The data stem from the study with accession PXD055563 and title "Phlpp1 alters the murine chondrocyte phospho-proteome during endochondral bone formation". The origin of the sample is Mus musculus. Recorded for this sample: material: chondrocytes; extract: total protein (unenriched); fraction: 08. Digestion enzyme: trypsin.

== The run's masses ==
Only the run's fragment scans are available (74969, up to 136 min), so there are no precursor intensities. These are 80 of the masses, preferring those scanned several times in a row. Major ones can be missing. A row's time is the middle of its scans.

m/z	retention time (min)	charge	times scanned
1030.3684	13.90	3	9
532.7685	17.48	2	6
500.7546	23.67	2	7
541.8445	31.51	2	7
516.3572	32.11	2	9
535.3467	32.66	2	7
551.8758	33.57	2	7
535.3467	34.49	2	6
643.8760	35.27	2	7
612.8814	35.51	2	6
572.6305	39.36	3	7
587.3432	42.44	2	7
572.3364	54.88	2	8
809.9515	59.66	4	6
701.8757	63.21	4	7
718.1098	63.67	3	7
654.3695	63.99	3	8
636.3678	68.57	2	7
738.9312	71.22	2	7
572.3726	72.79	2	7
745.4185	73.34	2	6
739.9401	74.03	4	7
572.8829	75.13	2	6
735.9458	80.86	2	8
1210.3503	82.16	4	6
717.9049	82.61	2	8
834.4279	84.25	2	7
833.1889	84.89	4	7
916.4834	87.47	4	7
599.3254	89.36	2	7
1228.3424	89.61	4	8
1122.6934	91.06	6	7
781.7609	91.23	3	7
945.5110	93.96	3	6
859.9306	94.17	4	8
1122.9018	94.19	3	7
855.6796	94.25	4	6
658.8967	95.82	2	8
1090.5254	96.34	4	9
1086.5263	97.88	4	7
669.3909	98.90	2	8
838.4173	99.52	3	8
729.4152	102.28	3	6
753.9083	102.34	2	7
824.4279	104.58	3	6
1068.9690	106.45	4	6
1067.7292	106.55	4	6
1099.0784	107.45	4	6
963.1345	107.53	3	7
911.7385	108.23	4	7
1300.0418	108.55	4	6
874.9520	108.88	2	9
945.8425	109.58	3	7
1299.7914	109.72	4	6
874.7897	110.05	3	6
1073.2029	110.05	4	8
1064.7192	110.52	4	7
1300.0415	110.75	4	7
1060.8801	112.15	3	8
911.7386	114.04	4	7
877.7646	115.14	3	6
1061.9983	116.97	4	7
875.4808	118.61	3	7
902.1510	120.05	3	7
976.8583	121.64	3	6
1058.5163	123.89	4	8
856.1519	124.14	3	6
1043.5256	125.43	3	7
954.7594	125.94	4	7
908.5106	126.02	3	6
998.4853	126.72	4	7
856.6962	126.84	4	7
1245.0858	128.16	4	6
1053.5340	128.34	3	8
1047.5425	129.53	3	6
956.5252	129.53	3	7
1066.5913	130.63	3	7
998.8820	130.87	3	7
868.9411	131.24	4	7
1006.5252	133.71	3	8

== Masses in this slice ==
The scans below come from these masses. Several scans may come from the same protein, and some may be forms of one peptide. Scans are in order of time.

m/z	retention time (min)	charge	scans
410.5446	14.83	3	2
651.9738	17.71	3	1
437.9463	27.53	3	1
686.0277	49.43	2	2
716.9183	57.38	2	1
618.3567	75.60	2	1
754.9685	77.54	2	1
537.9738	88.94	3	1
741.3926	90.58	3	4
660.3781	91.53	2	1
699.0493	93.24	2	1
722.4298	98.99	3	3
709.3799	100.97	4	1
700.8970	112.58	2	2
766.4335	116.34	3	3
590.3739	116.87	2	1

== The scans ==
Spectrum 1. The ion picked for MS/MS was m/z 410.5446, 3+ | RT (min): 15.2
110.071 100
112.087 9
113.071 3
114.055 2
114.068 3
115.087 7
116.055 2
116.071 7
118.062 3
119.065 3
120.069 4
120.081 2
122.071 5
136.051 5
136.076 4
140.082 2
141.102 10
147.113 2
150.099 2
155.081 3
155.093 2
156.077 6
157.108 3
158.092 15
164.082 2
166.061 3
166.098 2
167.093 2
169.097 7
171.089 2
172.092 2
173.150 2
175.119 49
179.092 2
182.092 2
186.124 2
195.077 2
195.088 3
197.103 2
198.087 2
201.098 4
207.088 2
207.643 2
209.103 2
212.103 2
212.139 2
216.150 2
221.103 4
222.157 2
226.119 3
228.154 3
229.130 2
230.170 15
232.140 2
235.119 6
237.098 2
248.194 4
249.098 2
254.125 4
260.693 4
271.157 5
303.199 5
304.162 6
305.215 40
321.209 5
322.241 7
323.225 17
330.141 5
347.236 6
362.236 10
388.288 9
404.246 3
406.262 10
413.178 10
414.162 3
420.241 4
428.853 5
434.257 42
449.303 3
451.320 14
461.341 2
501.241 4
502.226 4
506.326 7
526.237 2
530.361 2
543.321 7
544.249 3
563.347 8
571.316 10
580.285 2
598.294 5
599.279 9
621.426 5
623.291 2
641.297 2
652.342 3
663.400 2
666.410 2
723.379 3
Proposed sequence: none found

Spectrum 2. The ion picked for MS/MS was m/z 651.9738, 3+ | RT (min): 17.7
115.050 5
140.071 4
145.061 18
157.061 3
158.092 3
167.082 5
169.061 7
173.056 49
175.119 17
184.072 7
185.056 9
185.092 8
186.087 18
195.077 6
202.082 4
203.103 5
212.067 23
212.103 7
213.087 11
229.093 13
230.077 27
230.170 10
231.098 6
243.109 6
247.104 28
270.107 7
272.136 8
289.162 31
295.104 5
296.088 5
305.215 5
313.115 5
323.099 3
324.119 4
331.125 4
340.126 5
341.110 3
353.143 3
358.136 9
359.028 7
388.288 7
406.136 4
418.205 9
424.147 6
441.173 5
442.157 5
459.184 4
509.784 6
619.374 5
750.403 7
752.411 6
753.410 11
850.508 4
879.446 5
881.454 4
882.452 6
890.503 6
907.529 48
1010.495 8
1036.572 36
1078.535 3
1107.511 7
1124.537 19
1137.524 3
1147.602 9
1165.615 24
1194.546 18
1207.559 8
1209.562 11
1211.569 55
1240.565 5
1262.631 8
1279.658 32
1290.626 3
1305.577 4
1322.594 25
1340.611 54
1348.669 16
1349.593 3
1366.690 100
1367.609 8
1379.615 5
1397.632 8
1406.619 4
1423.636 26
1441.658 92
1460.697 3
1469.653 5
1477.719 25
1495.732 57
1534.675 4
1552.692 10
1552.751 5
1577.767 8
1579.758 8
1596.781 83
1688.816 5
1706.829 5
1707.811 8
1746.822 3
Proposed sequence: DGGQTESNEEGK[TMTpro]ENR
Probability correct: 0.99
Protein: Ubiquitin-associated protein 2-like (Ubap2l, Q80X50)
Peak annotations: 1366.690 -> y9+, 1596.781 -> y11+, 1495.732 -> y10+, 173.056 -> b2+, 907.529 -> y5+, 1036.572 -> y6+, 1279.658 -> y8+, 289.162 -> y2+, 230.077 -> b3+, 1477.719 -> y10-H2O+, 1165.615 -> y7+, 212.067 -> b3-H2O+, 186.087 -> int. GQ, 145.061 -> a2+, 175.119 -> y1+, 1348.669 -> y9-H2O+, 213.087 -> int. TE-H2O, 1147.602 -> y7-H2O+, 358.136 -> b4+, 418.205 -> y3+, 1579.758 -> y11-NH3+, 1262.631 -> y8-NH3+, 1707.811 -> y12-NH3+, 272.136 -> y2-NH3+, 243.109 -> int. GGQ, 890.503 -> y5-NH3+, 231.098 -> int. TE, 509.784 -> y6-H2O++, 1706.829 -> y12-H2O+, 442.157 -> b5-NH3+, 203.103 -> int. TE-CO, 313.115 -> int. ESN-H2O, 619.374 -> int. EGK[TMTpro], 340.126 -> b4-H2O+, 115.050 -> int. GG, 441.173 -> b5-H2O+, 305.215 -> cleaved tag, 459.184 -> b5+, 850.508 -> y4+, 331.125 -> int. ESN, 202.082 -> a3+, 341.110 -> b4-NH3+, 158.092 -> y1-NH3+

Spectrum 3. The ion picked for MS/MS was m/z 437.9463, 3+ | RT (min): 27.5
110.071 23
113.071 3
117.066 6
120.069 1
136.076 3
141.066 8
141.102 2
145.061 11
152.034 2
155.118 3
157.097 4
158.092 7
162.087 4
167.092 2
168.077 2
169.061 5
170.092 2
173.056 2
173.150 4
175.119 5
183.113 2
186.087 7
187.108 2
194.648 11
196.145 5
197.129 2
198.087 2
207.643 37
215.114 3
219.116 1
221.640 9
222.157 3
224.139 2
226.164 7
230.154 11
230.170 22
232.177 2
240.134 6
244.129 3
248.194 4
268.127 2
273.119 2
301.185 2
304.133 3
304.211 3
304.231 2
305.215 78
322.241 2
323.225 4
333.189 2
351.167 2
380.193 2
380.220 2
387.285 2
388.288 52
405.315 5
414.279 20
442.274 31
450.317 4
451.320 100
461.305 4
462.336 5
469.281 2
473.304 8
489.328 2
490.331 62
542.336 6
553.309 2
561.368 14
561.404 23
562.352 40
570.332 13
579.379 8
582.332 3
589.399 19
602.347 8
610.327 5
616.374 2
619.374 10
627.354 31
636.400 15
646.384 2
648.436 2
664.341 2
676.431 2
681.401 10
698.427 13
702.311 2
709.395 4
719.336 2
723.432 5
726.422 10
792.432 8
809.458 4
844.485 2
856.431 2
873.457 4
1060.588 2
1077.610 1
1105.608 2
Proposed sequence: K[TMTpro]GVSGQK[TMTpro]
Probability correct: 0.55
Also possible: [TMTpro]-KGVSGQK[TMTpro] 0.10; other 0.35
Positional isomers that this scan does not fully resolve.
Protein: Ubiquitin-associated protein 2-like (Ubap2l, Q80X50), if the peptide is right
Peak annotations for the leading candidate: 451.320 -> y1+, 305.215 -> cleaved tag, 490.331 -> b2+, 562.352 -> y2-NH3+, 561.404 -> a3+, 589.399 -> b3+, 636.400 -> y3+, 561.368 -> y2-H2O+, 619.374 -> y3-NH3+, 579.379 -> y2+, 473.304 -> b2-NH3+, 226.164 -> y1++, 723.432 -> y4+, 462.336 -> a2+, 405.315 -> a1+, 244.129 -> int. GVS, 676.431 -> b4+, 273.119 -> int. SGQ, 648.436 -> a4+, 844.485 -> b6-NH3+

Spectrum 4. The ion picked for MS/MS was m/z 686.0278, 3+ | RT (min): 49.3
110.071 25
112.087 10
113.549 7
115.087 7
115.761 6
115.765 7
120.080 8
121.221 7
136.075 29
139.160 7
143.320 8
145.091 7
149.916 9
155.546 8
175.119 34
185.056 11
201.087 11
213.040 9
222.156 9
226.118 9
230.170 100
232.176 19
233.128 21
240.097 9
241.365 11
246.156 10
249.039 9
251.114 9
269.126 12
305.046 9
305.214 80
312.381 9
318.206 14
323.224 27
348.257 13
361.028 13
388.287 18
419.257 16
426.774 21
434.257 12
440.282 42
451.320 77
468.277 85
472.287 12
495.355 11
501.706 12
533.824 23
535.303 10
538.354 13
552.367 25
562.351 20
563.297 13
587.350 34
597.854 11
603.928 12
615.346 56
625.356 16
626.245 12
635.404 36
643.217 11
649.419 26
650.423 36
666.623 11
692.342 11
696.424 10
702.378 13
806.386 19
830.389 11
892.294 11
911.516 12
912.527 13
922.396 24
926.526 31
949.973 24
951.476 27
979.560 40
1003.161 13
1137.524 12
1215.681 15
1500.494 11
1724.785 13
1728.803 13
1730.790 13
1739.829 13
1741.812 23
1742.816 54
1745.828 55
Proposed sequence: [TMTpro]-EEEDDTERLPSK[TMTpro]
Probability correct: 0.90
Protein: Protein canopy homolog 4 (Cnpy4, Q8BQ47)
Peak annotations: 305.214 -> cleaved tag, 451.320 -> y1+, 635.404 -> y3+, 922.396 -> b5+, 625.356 -> y8++, 318.206 -> y3++, 538.354 -> y2+, 563.297 -> b2+, 434.257 -> b1+, 692.342 -> b3+, 112.087 -> imm(R-NH3), 535.303 -> a2+

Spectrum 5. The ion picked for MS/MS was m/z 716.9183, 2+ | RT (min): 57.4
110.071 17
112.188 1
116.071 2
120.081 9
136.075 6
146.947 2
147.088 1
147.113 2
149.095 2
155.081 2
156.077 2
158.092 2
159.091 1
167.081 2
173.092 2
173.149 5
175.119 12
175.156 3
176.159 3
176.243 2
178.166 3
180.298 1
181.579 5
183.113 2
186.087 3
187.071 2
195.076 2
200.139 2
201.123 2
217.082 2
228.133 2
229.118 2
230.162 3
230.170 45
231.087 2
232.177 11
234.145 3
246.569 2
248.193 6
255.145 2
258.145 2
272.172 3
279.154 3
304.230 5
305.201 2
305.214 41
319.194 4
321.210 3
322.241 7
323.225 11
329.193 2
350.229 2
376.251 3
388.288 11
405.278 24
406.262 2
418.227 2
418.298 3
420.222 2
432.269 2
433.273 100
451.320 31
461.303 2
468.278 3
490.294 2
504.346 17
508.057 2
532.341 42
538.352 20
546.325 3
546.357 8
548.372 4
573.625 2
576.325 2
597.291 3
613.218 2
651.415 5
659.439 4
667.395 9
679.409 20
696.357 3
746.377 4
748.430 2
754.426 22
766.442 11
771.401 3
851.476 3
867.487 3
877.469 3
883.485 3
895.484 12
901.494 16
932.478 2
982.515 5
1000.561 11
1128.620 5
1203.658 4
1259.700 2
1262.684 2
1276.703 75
Proposed sequence: [TMTpro]-QVFSESK[TMTpro]
Probability correct: 0.99
Protein: X-ray repair cross-complementing protein 5 (Xrcc5, P27641)
Peak annotations: 433.273 -> b1+, 532.341 -> b2+, 305.214 -> cleaved tag, 451.320 -> y1+, 405.278 -> a1+, 754.426 -> y4+, 679.409 -> b3+, 538.352 -> y2+, 504.346 -> a2+, 901.494 -> y5+, 895.484 -> b5+, 766.442 -> b4+, 1000.561 -> y6+, 120.081 -> imm(F), 667.395 -> y3+, 651.415 -> a3+, 982.515 -> b6+, 867.487 -> a5+, 877.469 -> b5-H2O+, 883.485 -> y5-H2O+, 217.082 -> int. SE, 748.430 -> b4-H2O+

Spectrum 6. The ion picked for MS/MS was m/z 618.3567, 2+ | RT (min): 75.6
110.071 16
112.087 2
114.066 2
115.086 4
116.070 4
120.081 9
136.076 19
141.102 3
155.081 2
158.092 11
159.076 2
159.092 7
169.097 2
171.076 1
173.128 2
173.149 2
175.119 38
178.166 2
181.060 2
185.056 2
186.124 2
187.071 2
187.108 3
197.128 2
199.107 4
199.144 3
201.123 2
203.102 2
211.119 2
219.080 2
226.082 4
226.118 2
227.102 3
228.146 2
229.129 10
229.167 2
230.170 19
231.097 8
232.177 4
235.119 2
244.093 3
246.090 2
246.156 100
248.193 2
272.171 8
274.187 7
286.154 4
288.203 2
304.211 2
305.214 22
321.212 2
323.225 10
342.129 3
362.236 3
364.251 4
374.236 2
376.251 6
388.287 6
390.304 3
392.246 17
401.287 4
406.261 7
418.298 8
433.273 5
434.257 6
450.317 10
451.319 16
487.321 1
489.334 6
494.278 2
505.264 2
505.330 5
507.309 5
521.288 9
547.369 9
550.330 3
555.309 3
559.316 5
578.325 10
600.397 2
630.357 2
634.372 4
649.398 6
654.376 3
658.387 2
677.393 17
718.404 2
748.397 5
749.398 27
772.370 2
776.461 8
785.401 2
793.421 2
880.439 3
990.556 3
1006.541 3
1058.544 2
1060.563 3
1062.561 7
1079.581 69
Proposed sequence: [TMTpro]-SWVVVDAR
Probability correct: 0.98
Protein: X-ray repair cross-complementing protein 5 (Xrcc5, P27641)
Peak annotations: 246.156 -> y2+, 175.119 -> y1+, 305.214 -> cleaved tag, 392.246 -> b1+, 677.393 -> b3+, 158.092 -> y1-NH3+, 578.325 -> b2+, 229.129 -> y2-NH3+, 776.461 -> b4+, 159.092 -> imm(W), 649.398 -> a3+, 559.316 -> y5+, 364.251 -> a1+, 990.556 -> b6+, 550.330 -> a2+, 112.087 -> imm(R-NH3), 228.146 -> y2-H2O+, 658.387 -> y6+

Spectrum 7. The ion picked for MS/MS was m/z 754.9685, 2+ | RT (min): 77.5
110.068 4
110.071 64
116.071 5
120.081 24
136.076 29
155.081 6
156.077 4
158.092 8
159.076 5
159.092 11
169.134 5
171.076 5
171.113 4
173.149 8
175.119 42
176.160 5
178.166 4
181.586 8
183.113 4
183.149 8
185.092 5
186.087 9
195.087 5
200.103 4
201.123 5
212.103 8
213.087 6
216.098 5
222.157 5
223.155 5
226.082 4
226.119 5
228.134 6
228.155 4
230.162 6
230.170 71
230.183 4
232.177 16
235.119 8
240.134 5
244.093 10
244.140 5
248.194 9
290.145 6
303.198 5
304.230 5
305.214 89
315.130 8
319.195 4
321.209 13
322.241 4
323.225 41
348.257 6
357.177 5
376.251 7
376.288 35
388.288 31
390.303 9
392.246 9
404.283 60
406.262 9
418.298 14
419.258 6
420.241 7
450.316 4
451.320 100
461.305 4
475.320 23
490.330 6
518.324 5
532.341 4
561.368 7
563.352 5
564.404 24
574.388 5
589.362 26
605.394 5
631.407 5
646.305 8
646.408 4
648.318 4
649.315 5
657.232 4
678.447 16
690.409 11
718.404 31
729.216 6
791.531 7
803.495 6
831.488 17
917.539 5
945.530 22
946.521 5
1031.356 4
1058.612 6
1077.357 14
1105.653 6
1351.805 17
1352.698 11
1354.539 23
Proposed sequence: [TMTpro]-VANELNIK[TMTpro]
Probability correct: 0.99
Protein: Solute carrier family 66 member 2 (Slc66a2, Q80XM9)
Peak annotations: 451.320 -> y1+, 305.214 -> cleaved tag, 404.283 -> b1+, 376.288 -> a1+, 718.404 -> b4+, 589.362 -> b3+, 564.404 -> y2+, 475.320 -> b2+, 945.530 -> b6+, 831.488 -> b5+, 678.447 -> y3+, 690.409 -> a4+, 315.130 -> int. ANE, 791.531 -> y4+, 561.368 -> a3+, 1058.612 -> b7+, 803.495 -> a5+, 1105.653 -> y7+, 357.177 -> int. NEL, 917.539 -> a6+

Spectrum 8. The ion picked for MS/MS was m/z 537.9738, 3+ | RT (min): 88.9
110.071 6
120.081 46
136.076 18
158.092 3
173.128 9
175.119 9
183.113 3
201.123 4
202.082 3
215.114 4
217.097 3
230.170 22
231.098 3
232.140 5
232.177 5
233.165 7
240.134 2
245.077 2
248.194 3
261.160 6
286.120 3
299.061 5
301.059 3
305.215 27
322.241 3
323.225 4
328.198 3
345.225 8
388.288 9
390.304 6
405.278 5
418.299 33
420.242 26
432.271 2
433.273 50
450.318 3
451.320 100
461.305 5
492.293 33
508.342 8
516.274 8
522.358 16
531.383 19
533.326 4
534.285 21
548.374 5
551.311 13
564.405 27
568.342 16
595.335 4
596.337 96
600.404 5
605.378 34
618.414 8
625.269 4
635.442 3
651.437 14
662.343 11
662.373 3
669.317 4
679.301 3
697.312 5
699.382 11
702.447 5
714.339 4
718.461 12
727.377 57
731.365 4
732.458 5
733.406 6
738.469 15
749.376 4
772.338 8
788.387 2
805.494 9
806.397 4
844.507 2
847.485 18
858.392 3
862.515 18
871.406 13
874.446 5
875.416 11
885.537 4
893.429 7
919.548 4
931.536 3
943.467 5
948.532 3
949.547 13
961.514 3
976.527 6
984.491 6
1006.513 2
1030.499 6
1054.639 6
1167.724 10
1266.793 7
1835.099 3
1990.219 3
Proposed sequence: [TMTpro]-QYMFSSLK[TMTpro]
Probability correct: 0.99
Protein: X-ray repair cross-complementing protein 5 (Xrcc5, P27641)
Peak annotations: 451.320 -> y1+, 596.337 -> b2+, 727.377 -> b3+, 433.273 -> b1+, 120.081 -> imm(F), 305.215 -> cleaved tag, 564.405 -> y2+, 136.076 -> imm(Y), 568.342 -> a2+, 738.469 -> y4+, 651.437 -> y3+, 699.382 -> a3+, 173.128 -> int. SL-CO, 1030.499 -> b6-H2O+, 874.446 -> b4+, 405.278 -> a1+, 943.467 -> b5-H2O+, 201.123 -> int. SL, 885.537 -> y5+, 183.113 -> int. SL-H2O

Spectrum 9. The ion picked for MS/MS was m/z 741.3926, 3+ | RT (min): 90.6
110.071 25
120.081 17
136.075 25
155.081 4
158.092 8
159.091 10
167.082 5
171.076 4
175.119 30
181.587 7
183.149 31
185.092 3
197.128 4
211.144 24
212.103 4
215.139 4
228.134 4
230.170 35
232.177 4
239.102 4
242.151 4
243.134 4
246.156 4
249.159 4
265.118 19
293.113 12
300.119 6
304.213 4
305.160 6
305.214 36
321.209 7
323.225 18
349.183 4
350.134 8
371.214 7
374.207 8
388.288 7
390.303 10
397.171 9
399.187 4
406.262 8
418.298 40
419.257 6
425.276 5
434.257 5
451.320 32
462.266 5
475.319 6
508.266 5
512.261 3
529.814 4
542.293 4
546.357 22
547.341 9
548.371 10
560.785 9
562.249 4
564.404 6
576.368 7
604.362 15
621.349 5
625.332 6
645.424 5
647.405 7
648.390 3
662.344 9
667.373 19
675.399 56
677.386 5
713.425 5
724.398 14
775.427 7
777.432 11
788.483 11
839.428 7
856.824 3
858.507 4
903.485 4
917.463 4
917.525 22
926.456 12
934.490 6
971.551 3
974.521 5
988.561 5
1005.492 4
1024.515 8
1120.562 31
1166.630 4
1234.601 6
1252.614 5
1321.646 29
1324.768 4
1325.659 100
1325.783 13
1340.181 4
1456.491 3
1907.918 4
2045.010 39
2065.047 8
Proposed sequence: [TMTpro]-LQELEANPPSDVYLSSR
Probability correct: 0.99
Protein: Lysine-specific histone demethylase 1A (Kdm1a, Q6ZQ88)
Peak annotations: 675.399 -> b3+, 418.298 -> b1+, 305.214 -> cleaved tag, 1120.562 -> y10+, 175.119 -> y1+, 136.075 -> imm(Y), 546.357 -> b2+, 917.525 -> b5+, 724.398 -> y6+, 926.456 -> y8+, 788.483 -> b4+, 390.303 -> a1+, 560.785 -> y10++, 397.171 -> int. PPSD, 158.092 -> y1-NH3+, 839.428 -> y7+, 647.405 -> a3+, 1234.601 -> y11+, 300.119 -> int. PSD, 625.332 -> y5+, 462.266 -> y4+, 988.561 -> b6+, 399.187 -> int. PSDV, 349.183 -> y3+, 562.249 -> int. PSDVY, 1005.492 -> y9-H2O+, 512.261 -> y9++

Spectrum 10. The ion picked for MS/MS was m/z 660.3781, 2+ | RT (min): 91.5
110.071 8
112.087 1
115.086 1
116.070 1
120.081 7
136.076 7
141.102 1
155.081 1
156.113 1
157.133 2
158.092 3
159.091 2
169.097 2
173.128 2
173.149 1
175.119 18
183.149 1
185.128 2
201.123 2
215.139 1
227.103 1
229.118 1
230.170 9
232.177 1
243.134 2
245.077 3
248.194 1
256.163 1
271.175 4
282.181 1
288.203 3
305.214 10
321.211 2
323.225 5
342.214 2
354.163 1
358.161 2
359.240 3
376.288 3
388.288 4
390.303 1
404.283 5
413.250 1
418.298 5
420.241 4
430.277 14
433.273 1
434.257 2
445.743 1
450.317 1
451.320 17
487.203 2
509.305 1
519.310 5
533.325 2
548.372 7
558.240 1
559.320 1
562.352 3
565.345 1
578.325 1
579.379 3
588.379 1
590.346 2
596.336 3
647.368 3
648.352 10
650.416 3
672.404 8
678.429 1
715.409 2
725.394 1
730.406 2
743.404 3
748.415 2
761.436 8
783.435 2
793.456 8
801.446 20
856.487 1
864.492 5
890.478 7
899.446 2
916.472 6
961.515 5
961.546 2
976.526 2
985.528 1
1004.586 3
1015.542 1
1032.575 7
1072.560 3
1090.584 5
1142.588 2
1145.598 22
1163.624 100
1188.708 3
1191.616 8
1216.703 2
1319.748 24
Proposed sequence: [TMTpro]-VDELEAALR
Probability correct: 0.99
Peak annotations: 1319.748 -> p+, 801.446 -> y7+, 175.119 -> y1+, 430.277 -> y4+, 305.214 -> cleaved tag, 648.352 -> b3+, 672.404 -> y6+, 761.436 -> b4+, 890.478 -> b5+, 916.472 -> y8+, 404.283 -> b1+, 519.310 -> b2+, 961.515 -> b6+, 271.175 -> y2-NH3+, 158.092 -> y1-NH3+, 376.288 -> a1+, 288.203 -> y2+, 359.240 -> y3+, 342.214 -> y3-NH3+, 487.203 -> int. DELE, 783.435 -> y7-H2O+, 899.446 -> y8-NH3+, 358.161 -> int. DEL, 559.320 -> y5+, 413.250 -> y4-NH3+, 112.087 -> imm(R-NH3)

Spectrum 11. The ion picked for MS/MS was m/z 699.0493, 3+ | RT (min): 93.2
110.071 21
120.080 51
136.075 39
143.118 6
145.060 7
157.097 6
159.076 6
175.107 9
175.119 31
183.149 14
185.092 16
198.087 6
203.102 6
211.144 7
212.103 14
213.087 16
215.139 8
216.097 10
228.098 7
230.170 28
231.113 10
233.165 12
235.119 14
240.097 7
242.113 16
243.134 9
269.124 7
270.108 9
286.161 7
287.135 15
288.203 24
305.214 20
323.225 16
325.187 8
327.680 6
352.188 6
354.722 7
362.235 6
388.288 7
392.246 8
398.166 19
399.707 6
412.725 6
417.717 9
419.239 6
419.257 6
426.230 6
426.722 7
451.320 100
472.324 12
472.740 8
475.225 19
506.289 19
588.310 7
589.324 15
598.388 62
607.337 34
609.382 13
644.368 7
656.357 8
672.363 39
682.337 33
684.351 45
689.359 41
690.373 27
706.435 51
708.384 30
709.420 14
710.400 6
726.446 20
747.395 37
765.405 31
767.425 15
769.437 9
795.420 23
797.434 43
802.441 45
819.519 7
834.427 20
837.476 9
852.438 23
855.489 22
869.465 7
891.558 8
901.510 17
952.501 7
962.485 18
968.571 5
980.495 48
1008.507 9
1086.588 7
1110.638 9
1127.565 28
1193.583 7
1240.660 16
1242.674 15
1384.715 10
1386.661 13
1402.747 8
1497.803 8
Proposed sequence: [TMTpro]-GGSTTGSQFLEQFK[TMTpro]
Probability correct: 0.99
Protein: Ubiquitin-associated protein 2-like (Ubap2l, Q80X50)
Peak annotations: 451.320 -> y1+, 598.388 -> y2+, 120.080 -> imm(F), 980.495 -> b8+, 747.395 -> b6-H2O+, 607.337 -> b4+, 765.405 -> b6+, 708.384 -> b5+, 1127.565 -> b9+, 690.373 -> b5-H2O+, 795.420 -> y11++, 852.438 -> b7+, 855.489 -> y4+, 834.427 -> b7-H2O+, 305.214 -> cleaved tag, 726.446 -> y3+, 506.289 -> b3+, 962.485 -> b8-H2O+, 589.324 -> b4-H2O+, 709.420 -> y3-NH3+, 837.476 -> y4-H2O+, 952.501 -> a8+, 419.257 -> b2+, 419.239 -> y4-H2O++, 362.235 -> b1+, 968.571 -> y5+

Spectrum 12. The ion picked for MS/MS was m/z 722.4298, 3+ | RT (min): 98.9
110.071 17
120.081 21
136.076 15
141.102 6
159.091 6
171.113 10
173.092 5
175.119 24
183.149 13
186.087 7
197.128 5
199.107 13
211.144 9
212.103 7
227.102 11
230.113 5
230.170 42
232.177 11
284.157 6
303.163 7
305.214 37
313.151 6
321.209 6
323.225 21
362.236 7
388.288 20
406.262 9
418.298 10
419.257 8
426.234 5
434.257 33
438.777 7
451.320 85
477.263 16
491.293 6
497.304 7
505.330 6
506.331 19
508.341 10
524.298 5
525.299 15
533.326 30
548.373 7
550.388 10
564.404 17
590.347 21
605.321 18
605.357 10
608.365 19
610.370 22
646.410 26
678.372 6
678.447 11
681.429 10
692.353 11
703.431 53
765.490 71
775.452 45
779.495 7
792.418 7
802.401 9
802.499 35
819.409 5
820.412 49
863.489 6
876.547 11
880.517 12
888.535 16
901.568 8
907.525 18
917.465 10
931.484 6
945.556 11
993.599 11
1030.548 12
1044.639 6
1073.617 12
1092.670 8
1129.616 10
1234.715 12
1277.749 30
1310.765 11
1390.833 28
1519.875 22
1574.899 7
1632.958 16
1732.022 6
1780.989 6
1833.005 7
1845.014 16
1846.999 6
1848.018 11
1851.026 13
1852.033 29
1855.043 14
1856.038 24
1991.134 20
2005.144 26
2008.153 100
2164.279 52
Proposed sequence: [TMTpro]-EVLELGQVLDTGK[TMTpro]R
Probability correct: 0.99
Protein: Protein canopy homolog 4 (Cnpy4, Q8BQ47)
Peak annotations: 765.490 -> y4+, 775.452 -> b4+, 305.214 -> cleaved tag, 434.257 -> b1+, 1277.749 -> y9+, 533.326 -> b2+, 1390.833 -> y10+, 646.410 -> b3+, 175.119 -> y1+, 1519.875 -> y11+, 888.535 -> b5+, 1632.958 -> y12+, 880.517 -> y5+, 1073.617 -> b7+, 993.599 -> y6+, 945.556 -> b6+, 406.262 -> a1+, 1092.670 -> y7+, 497.304 -> y6++, 863.489 -> y5-NH3+, 1732.022 -> y13+, 505.330 -> a2+

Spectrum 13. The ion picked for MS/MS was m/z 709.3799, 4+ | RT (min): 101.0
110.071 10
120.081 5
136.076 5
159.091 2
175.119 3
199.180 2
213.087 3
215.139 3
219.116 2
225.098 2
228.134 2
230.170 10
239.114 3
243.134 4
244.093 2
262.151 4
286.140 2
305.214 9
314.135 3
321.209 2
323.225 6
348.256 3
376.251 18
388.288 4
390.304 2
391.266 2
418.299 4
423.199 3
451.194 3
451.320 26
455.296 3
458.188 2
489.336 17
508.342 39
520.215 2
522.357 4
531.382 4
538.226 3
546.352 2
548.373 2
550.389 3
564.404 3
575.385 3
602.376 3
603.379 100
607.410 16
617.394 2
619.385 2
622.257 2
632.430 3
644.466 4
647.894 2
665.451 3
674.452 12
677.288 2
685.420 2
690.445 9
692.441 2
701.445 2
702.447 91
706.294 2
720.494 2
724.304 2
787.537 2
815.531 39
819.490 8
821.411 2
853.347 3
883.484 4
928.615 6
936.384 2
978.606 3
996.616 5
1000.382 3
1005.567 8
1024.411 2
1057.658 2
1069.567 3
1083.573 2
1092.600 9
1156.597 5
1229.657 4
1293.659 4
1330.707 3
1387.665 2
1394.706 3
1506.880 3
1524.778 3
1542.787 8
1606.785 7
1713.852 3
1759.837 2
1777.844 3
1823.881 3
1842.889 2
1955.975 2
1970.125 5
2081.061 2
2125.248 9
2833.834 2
Proposed sequence: [TMTpro]-AINVLLEGNPDTHSWEM[Oxidation]VGK[TMTpro]
Probability correct: 0.99
Protein: Ubiquitin-associated protein 2-like (Ubap2l, Q80X50)
Peak annotations: 603.379 -> b3+, 702.447 -> b4+, 508.342 -> y2+, 815.531 -> b5+, 451.320 -> y1+, 376.251 -> b1+, 489.336 -> b2+, 607.410 -> y3+, 674.452 -> a4+, 110.071 -> imm(H), 305.214 -> cleaved tag, 1092.600 -> y7-CH4SO+, 690.445 -> y4-CH4SO+, 1005.567 -> y6-CH4SO+, 819.490 -> y5-CH4SO+, 1542.787 -> y11-CH4SO+, 1606.785 -> y11+, 928.615 -> b6+, 1156.597 -> y7+, 1293.659 -> y8+, 883.484 -> y5+, 243.134 -> int. LE, 1229.657 -> y8-CH4SO+, 1777.844 -> y13+, 1069.567 -> y6+, 314.135 -> int. PDT, 538.226 -> int. PDTHS, 348.256 -> a1+, 1330.707 -> y9-CH4SO+, 1394.706 -> y9+, 575.385 -> a3+, 1713.852 -> y13-CH4SO+, 213.087 -> int. PD, 239.114 -> int. TH, 215.139 -> int. LE-CO, 451.194 -> int. PDTH, 787.537 -> a5+, 724.304 -> int. PDTHSW, 1057.658 -> b7+, 1955.975 -> y15-CH4SO+, 159.091 -> imm(W), 2081.061 -> b16+, 1842.889 -> y14-CH4SO+, 225.098 -> int. HS, 1759.837 -> y13-H2O+, 685.420 -> b4-NH3+, 228.134 -> int. IN

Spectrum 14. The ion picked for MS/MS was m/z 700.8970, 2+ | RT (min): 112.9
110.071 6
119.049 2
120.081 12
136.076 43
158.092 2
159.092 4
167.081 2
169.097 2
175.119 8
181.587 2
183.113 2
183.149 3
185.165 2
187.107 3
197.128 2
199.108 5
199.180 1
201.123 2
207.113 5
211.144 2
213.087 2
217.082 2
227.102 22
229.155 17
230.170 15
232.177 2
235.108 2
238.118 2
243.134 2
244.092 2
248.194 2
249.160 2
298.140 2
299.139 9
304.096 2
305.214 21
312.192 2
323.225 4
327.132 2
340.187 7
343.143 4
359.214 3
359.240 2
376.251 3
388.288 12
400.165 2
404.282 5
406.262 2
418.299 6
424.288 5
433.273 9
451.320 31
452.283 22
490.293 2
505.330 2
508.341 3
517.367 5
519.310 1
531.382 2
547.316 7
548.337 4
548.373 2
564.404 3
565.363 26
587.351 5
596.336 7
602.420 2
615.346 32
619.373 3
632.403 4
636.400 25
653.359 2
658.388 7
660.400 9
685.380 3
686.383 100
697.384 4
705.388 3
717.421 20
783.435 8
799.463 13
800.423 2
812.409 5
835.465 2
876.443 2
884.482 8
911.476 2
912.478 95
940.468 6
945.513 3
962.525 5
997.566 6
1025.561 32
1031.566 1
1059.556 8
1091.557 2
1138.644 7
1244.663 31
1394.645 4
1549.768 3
Proposed sequence: [TMTpro]-FNSFLEALR
Probability correct: 0.90
Protein: X-ray repair cross-complementing protein 5 (Xrcc5, P27641)
Peak annotations: 452.283 -> b1+, 305.214 -> cleaved tag, 120.081 -> imm(F), 175.119 -> y1+, 424.288 -> a1+, 800.423 -> b4+, 359.240 -> y3+, 653.359 -> b3+, 158.092 -> y1-NH3+, 835.465 -> y7+

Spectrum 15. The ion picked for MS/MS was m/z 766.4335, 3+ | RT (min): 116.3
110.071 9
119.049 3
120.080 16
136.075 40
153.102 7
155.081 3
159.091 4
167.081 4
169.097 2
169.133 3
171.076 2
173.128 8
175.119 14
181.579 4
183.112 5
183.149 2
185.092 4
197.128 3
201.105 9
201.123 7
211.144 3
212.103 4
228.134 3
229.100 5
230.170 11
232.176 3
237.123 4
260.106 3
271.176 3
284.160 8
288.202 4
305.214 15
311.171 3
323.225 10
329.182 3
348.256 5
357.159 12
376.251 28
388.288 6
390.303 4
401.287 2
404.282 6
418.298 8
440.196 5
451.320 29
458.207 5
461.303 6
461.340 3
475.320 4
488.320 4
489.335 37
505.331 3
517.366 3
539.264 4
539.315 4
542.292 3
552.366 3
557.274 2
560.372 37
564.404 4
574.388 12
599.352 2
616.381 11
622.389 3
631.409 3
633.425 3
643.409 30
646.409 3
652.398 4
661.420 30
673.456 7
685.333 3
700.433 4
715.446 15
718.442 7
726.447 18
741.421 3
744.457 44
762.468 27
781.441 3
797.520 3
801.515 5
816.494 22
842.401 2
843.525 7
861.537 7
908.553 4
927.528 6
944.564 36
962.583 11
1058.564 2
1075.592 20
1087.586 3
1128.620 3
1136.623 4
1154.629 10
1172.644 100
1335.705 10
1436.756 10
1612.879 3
Proposed sequence: [TMTpro]-AIATTVTYPMQTVQSILR
Probability correct: 0.99
Protein: Peroxisomal membrane protein PMP34 (Slc25a17, O70579)
Peak annotations: 1172.644 -> y10+, 744.457 -> b5-H2O+, 136.075 -> imm(Y), 489.335 -> b2+, 560.372 -> b3+, 643.409 -> b4-H2O+, 661.420 -> b4+, 376.251 -> b1+, 762.468 -> b5+, 816.494 -> y7+, 1075.592 -> y9+, 715.446 -> y6+, 305.214 -> cleaved tag, 175.119 -> y1+, 357.159 -> int. PMQ, 616.381 -> y5+, 962.583 -> b7+, 1436.756 -> y12+, 1154.629 -> y10-H2O+, 1335.705 -> y11+, 201.105 -> int. PM-CO, 173.128 -> int. TV-CO, 843.525 -> b6-H2O+, 861.537 -> b6+, 201.123 -> int. TV, 927.528 -> y8-NH3+, 348.256 -> a1+, 183.112 -> int. TV-H2O, 229.100 -> int. PM, 458.207 -> int. PMQT, 288.202 -> y2+, 488.320 -> y4+, 311.171 -> int. QTV-H2O, 461.340 -> a2+, 329.182 -> int. QTV, 633.425 -> a4+, 228.134 -> int. VQ, 271.176 -> y2-NH3+, 260.106 -> int. MQ, 685.333 -> int. PMQTVQ, 1058.564 -> y9-NH3+, 599.352 -> y5-NH3+, 401.287 -> y3+, 557.274 -> int. PMQTV

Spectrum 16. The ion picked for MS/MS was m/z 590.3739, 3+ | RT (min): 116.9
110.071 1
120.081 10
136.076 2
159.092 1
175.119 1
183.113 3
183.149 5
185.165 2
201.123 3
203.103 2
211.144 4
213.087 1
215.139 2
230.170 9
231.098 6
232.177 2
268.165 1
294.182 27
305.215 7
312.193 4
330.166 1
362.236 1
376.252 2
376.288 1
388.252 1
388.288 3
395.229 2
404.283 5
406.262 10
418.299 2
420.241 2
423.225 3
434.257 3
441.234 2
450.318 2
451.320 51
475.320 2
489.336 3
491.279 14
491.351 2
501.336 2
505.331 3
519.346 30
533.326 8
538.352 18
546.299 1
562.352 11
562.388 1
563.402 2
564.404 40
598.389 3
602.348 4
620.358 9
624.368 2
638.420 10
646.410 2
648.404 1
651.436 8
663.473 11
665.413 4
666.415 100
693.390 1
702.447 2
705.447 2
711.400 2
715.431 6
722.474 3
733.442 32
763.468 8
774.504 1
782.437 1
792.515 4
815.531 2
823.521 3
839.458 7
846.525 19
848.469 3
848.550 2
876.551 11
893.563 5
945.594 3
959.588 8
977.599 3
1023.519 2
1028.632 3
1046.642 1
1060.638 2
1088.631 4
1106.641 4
Proposed sequence: [TMTpro]-TLFPLTEVIK[TMTpro]
Probability correct: 0.99
Protein: X-ray repair cross-complementing protein 5 (Xrcc5, P27641)
Peak annotations: 666.415 -> b3+, 451.320 -> y1+, 564.404 -> y2+, 519.346 -> b2+, 294.182 -> int. PLT-H2O, 663.473 -> y3+, 876.551 -> b5+, 120.081 -> imm(F), 638.420 -> a3+, 406.262 -> b1+, 763.468 -> b4+, 959.588 -> b6-H2O+, 305.215 -> cleaved tag, 231.098 -> int. TE, 183.149 -> int. PL-CO, 893.563 -> y5+, 792.515 -> y4+, 1106.641 -> b7+, 1088.631 -> b7-H2O+, 312.193 -> int. PLT, 211.144 -> int. PL, 977.599 -> b6+, 491.351 -> a2+, 501.336 -> b2-H2O+, 203.103 -> int. TE-CO, 441.234 -> int. PLTE, 215.139 -> int. LT, 213.087 -> int. TE-H2O, 774.504 -> y4-H2O+, 648.404 -> b3-H2O+, 330.166 -> int. TEV, 388.252 -> y4-NH3++

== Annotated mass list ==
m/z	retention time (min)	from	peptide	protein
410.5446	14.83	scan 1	unknown	-
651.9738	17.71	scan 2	DGGQTESNEEGK[TMTpro]ENR	Ubap2l
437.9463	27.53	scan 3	K[TMTpro]GVSGQK[TMTpro] (uncertain)	Ubap2l, if the peptide is right
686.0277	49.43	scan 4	[TMTpro]-EEEDDTERLPSK[TMTpro]	Cnpy4
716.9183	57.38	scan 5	[TMTpro]-QVFSESK[TMTpro]	Xrcc5
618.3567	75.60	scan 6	[TMTpro]-SWVVVDAR	Xrcc5
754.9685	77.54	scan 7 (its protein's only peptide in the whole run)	[TMTpro]-VANELNIK[TMTpro]	Slc66a2 (rests on one peptide)
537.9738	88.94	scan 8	[TMTpro]-QYMFSSLK[TMTpro]	Xrcc5
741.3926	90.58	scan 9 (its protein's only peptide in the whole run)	[TMTpro]-LQELEANPPSDVYLSSR	Kdm1a (rests on one peptide)
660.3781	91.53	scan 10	[TMTpro]-VDELEAALR	-
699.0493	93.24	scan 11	[TMTpro]-GGSTTGSQFLEQFK[TMTpro]	Ubap2l
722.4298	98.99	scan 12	[TMTpro]-EVLELGQVLDTGK[TMTpro]R	Cnpy4
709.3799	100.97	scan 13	[TMTpro]-AINVLLEGNPDTHSWEM[Oxidation]VGK[TMTpro]	Ubap2l
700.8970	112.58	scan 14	[TMTpro]-FNSFLEALR	Xrcc5
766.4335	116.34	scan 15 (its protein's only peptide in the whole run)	[TMTpro]-AIATTVTYPMQTVQSILR	Slc25a17 (rests on one peptide)
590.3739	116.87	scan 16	[TMTpro]-TLFPLTEVIK[TMTpro]	Xrcc5

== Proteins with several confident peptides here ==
- Scans 2, 11 and 13: 3 peptides of Ubiquitin-associated protein 2-like (Ubap2l, Q80X50). These scans cover residues 82-101, 110-124 and 374-387 of its 1107 residues. Scan 3 may belong here too.
- Scans 4 and 12: 2 peptides of Protein canopy homolog 4 (Cnpy4, Q8BQ47). These scans cover residues 32-43 and 66-79 of its 245 residues.
- Scans 5, 6, 8, 14 and 16: 5 peptides of X-ray repair cross-complementing protein 5 (Xrcc5, P27641). These scans cover residues 45-51, 275-282, 432-439, 535-544 and 656-664 of its 732 residues.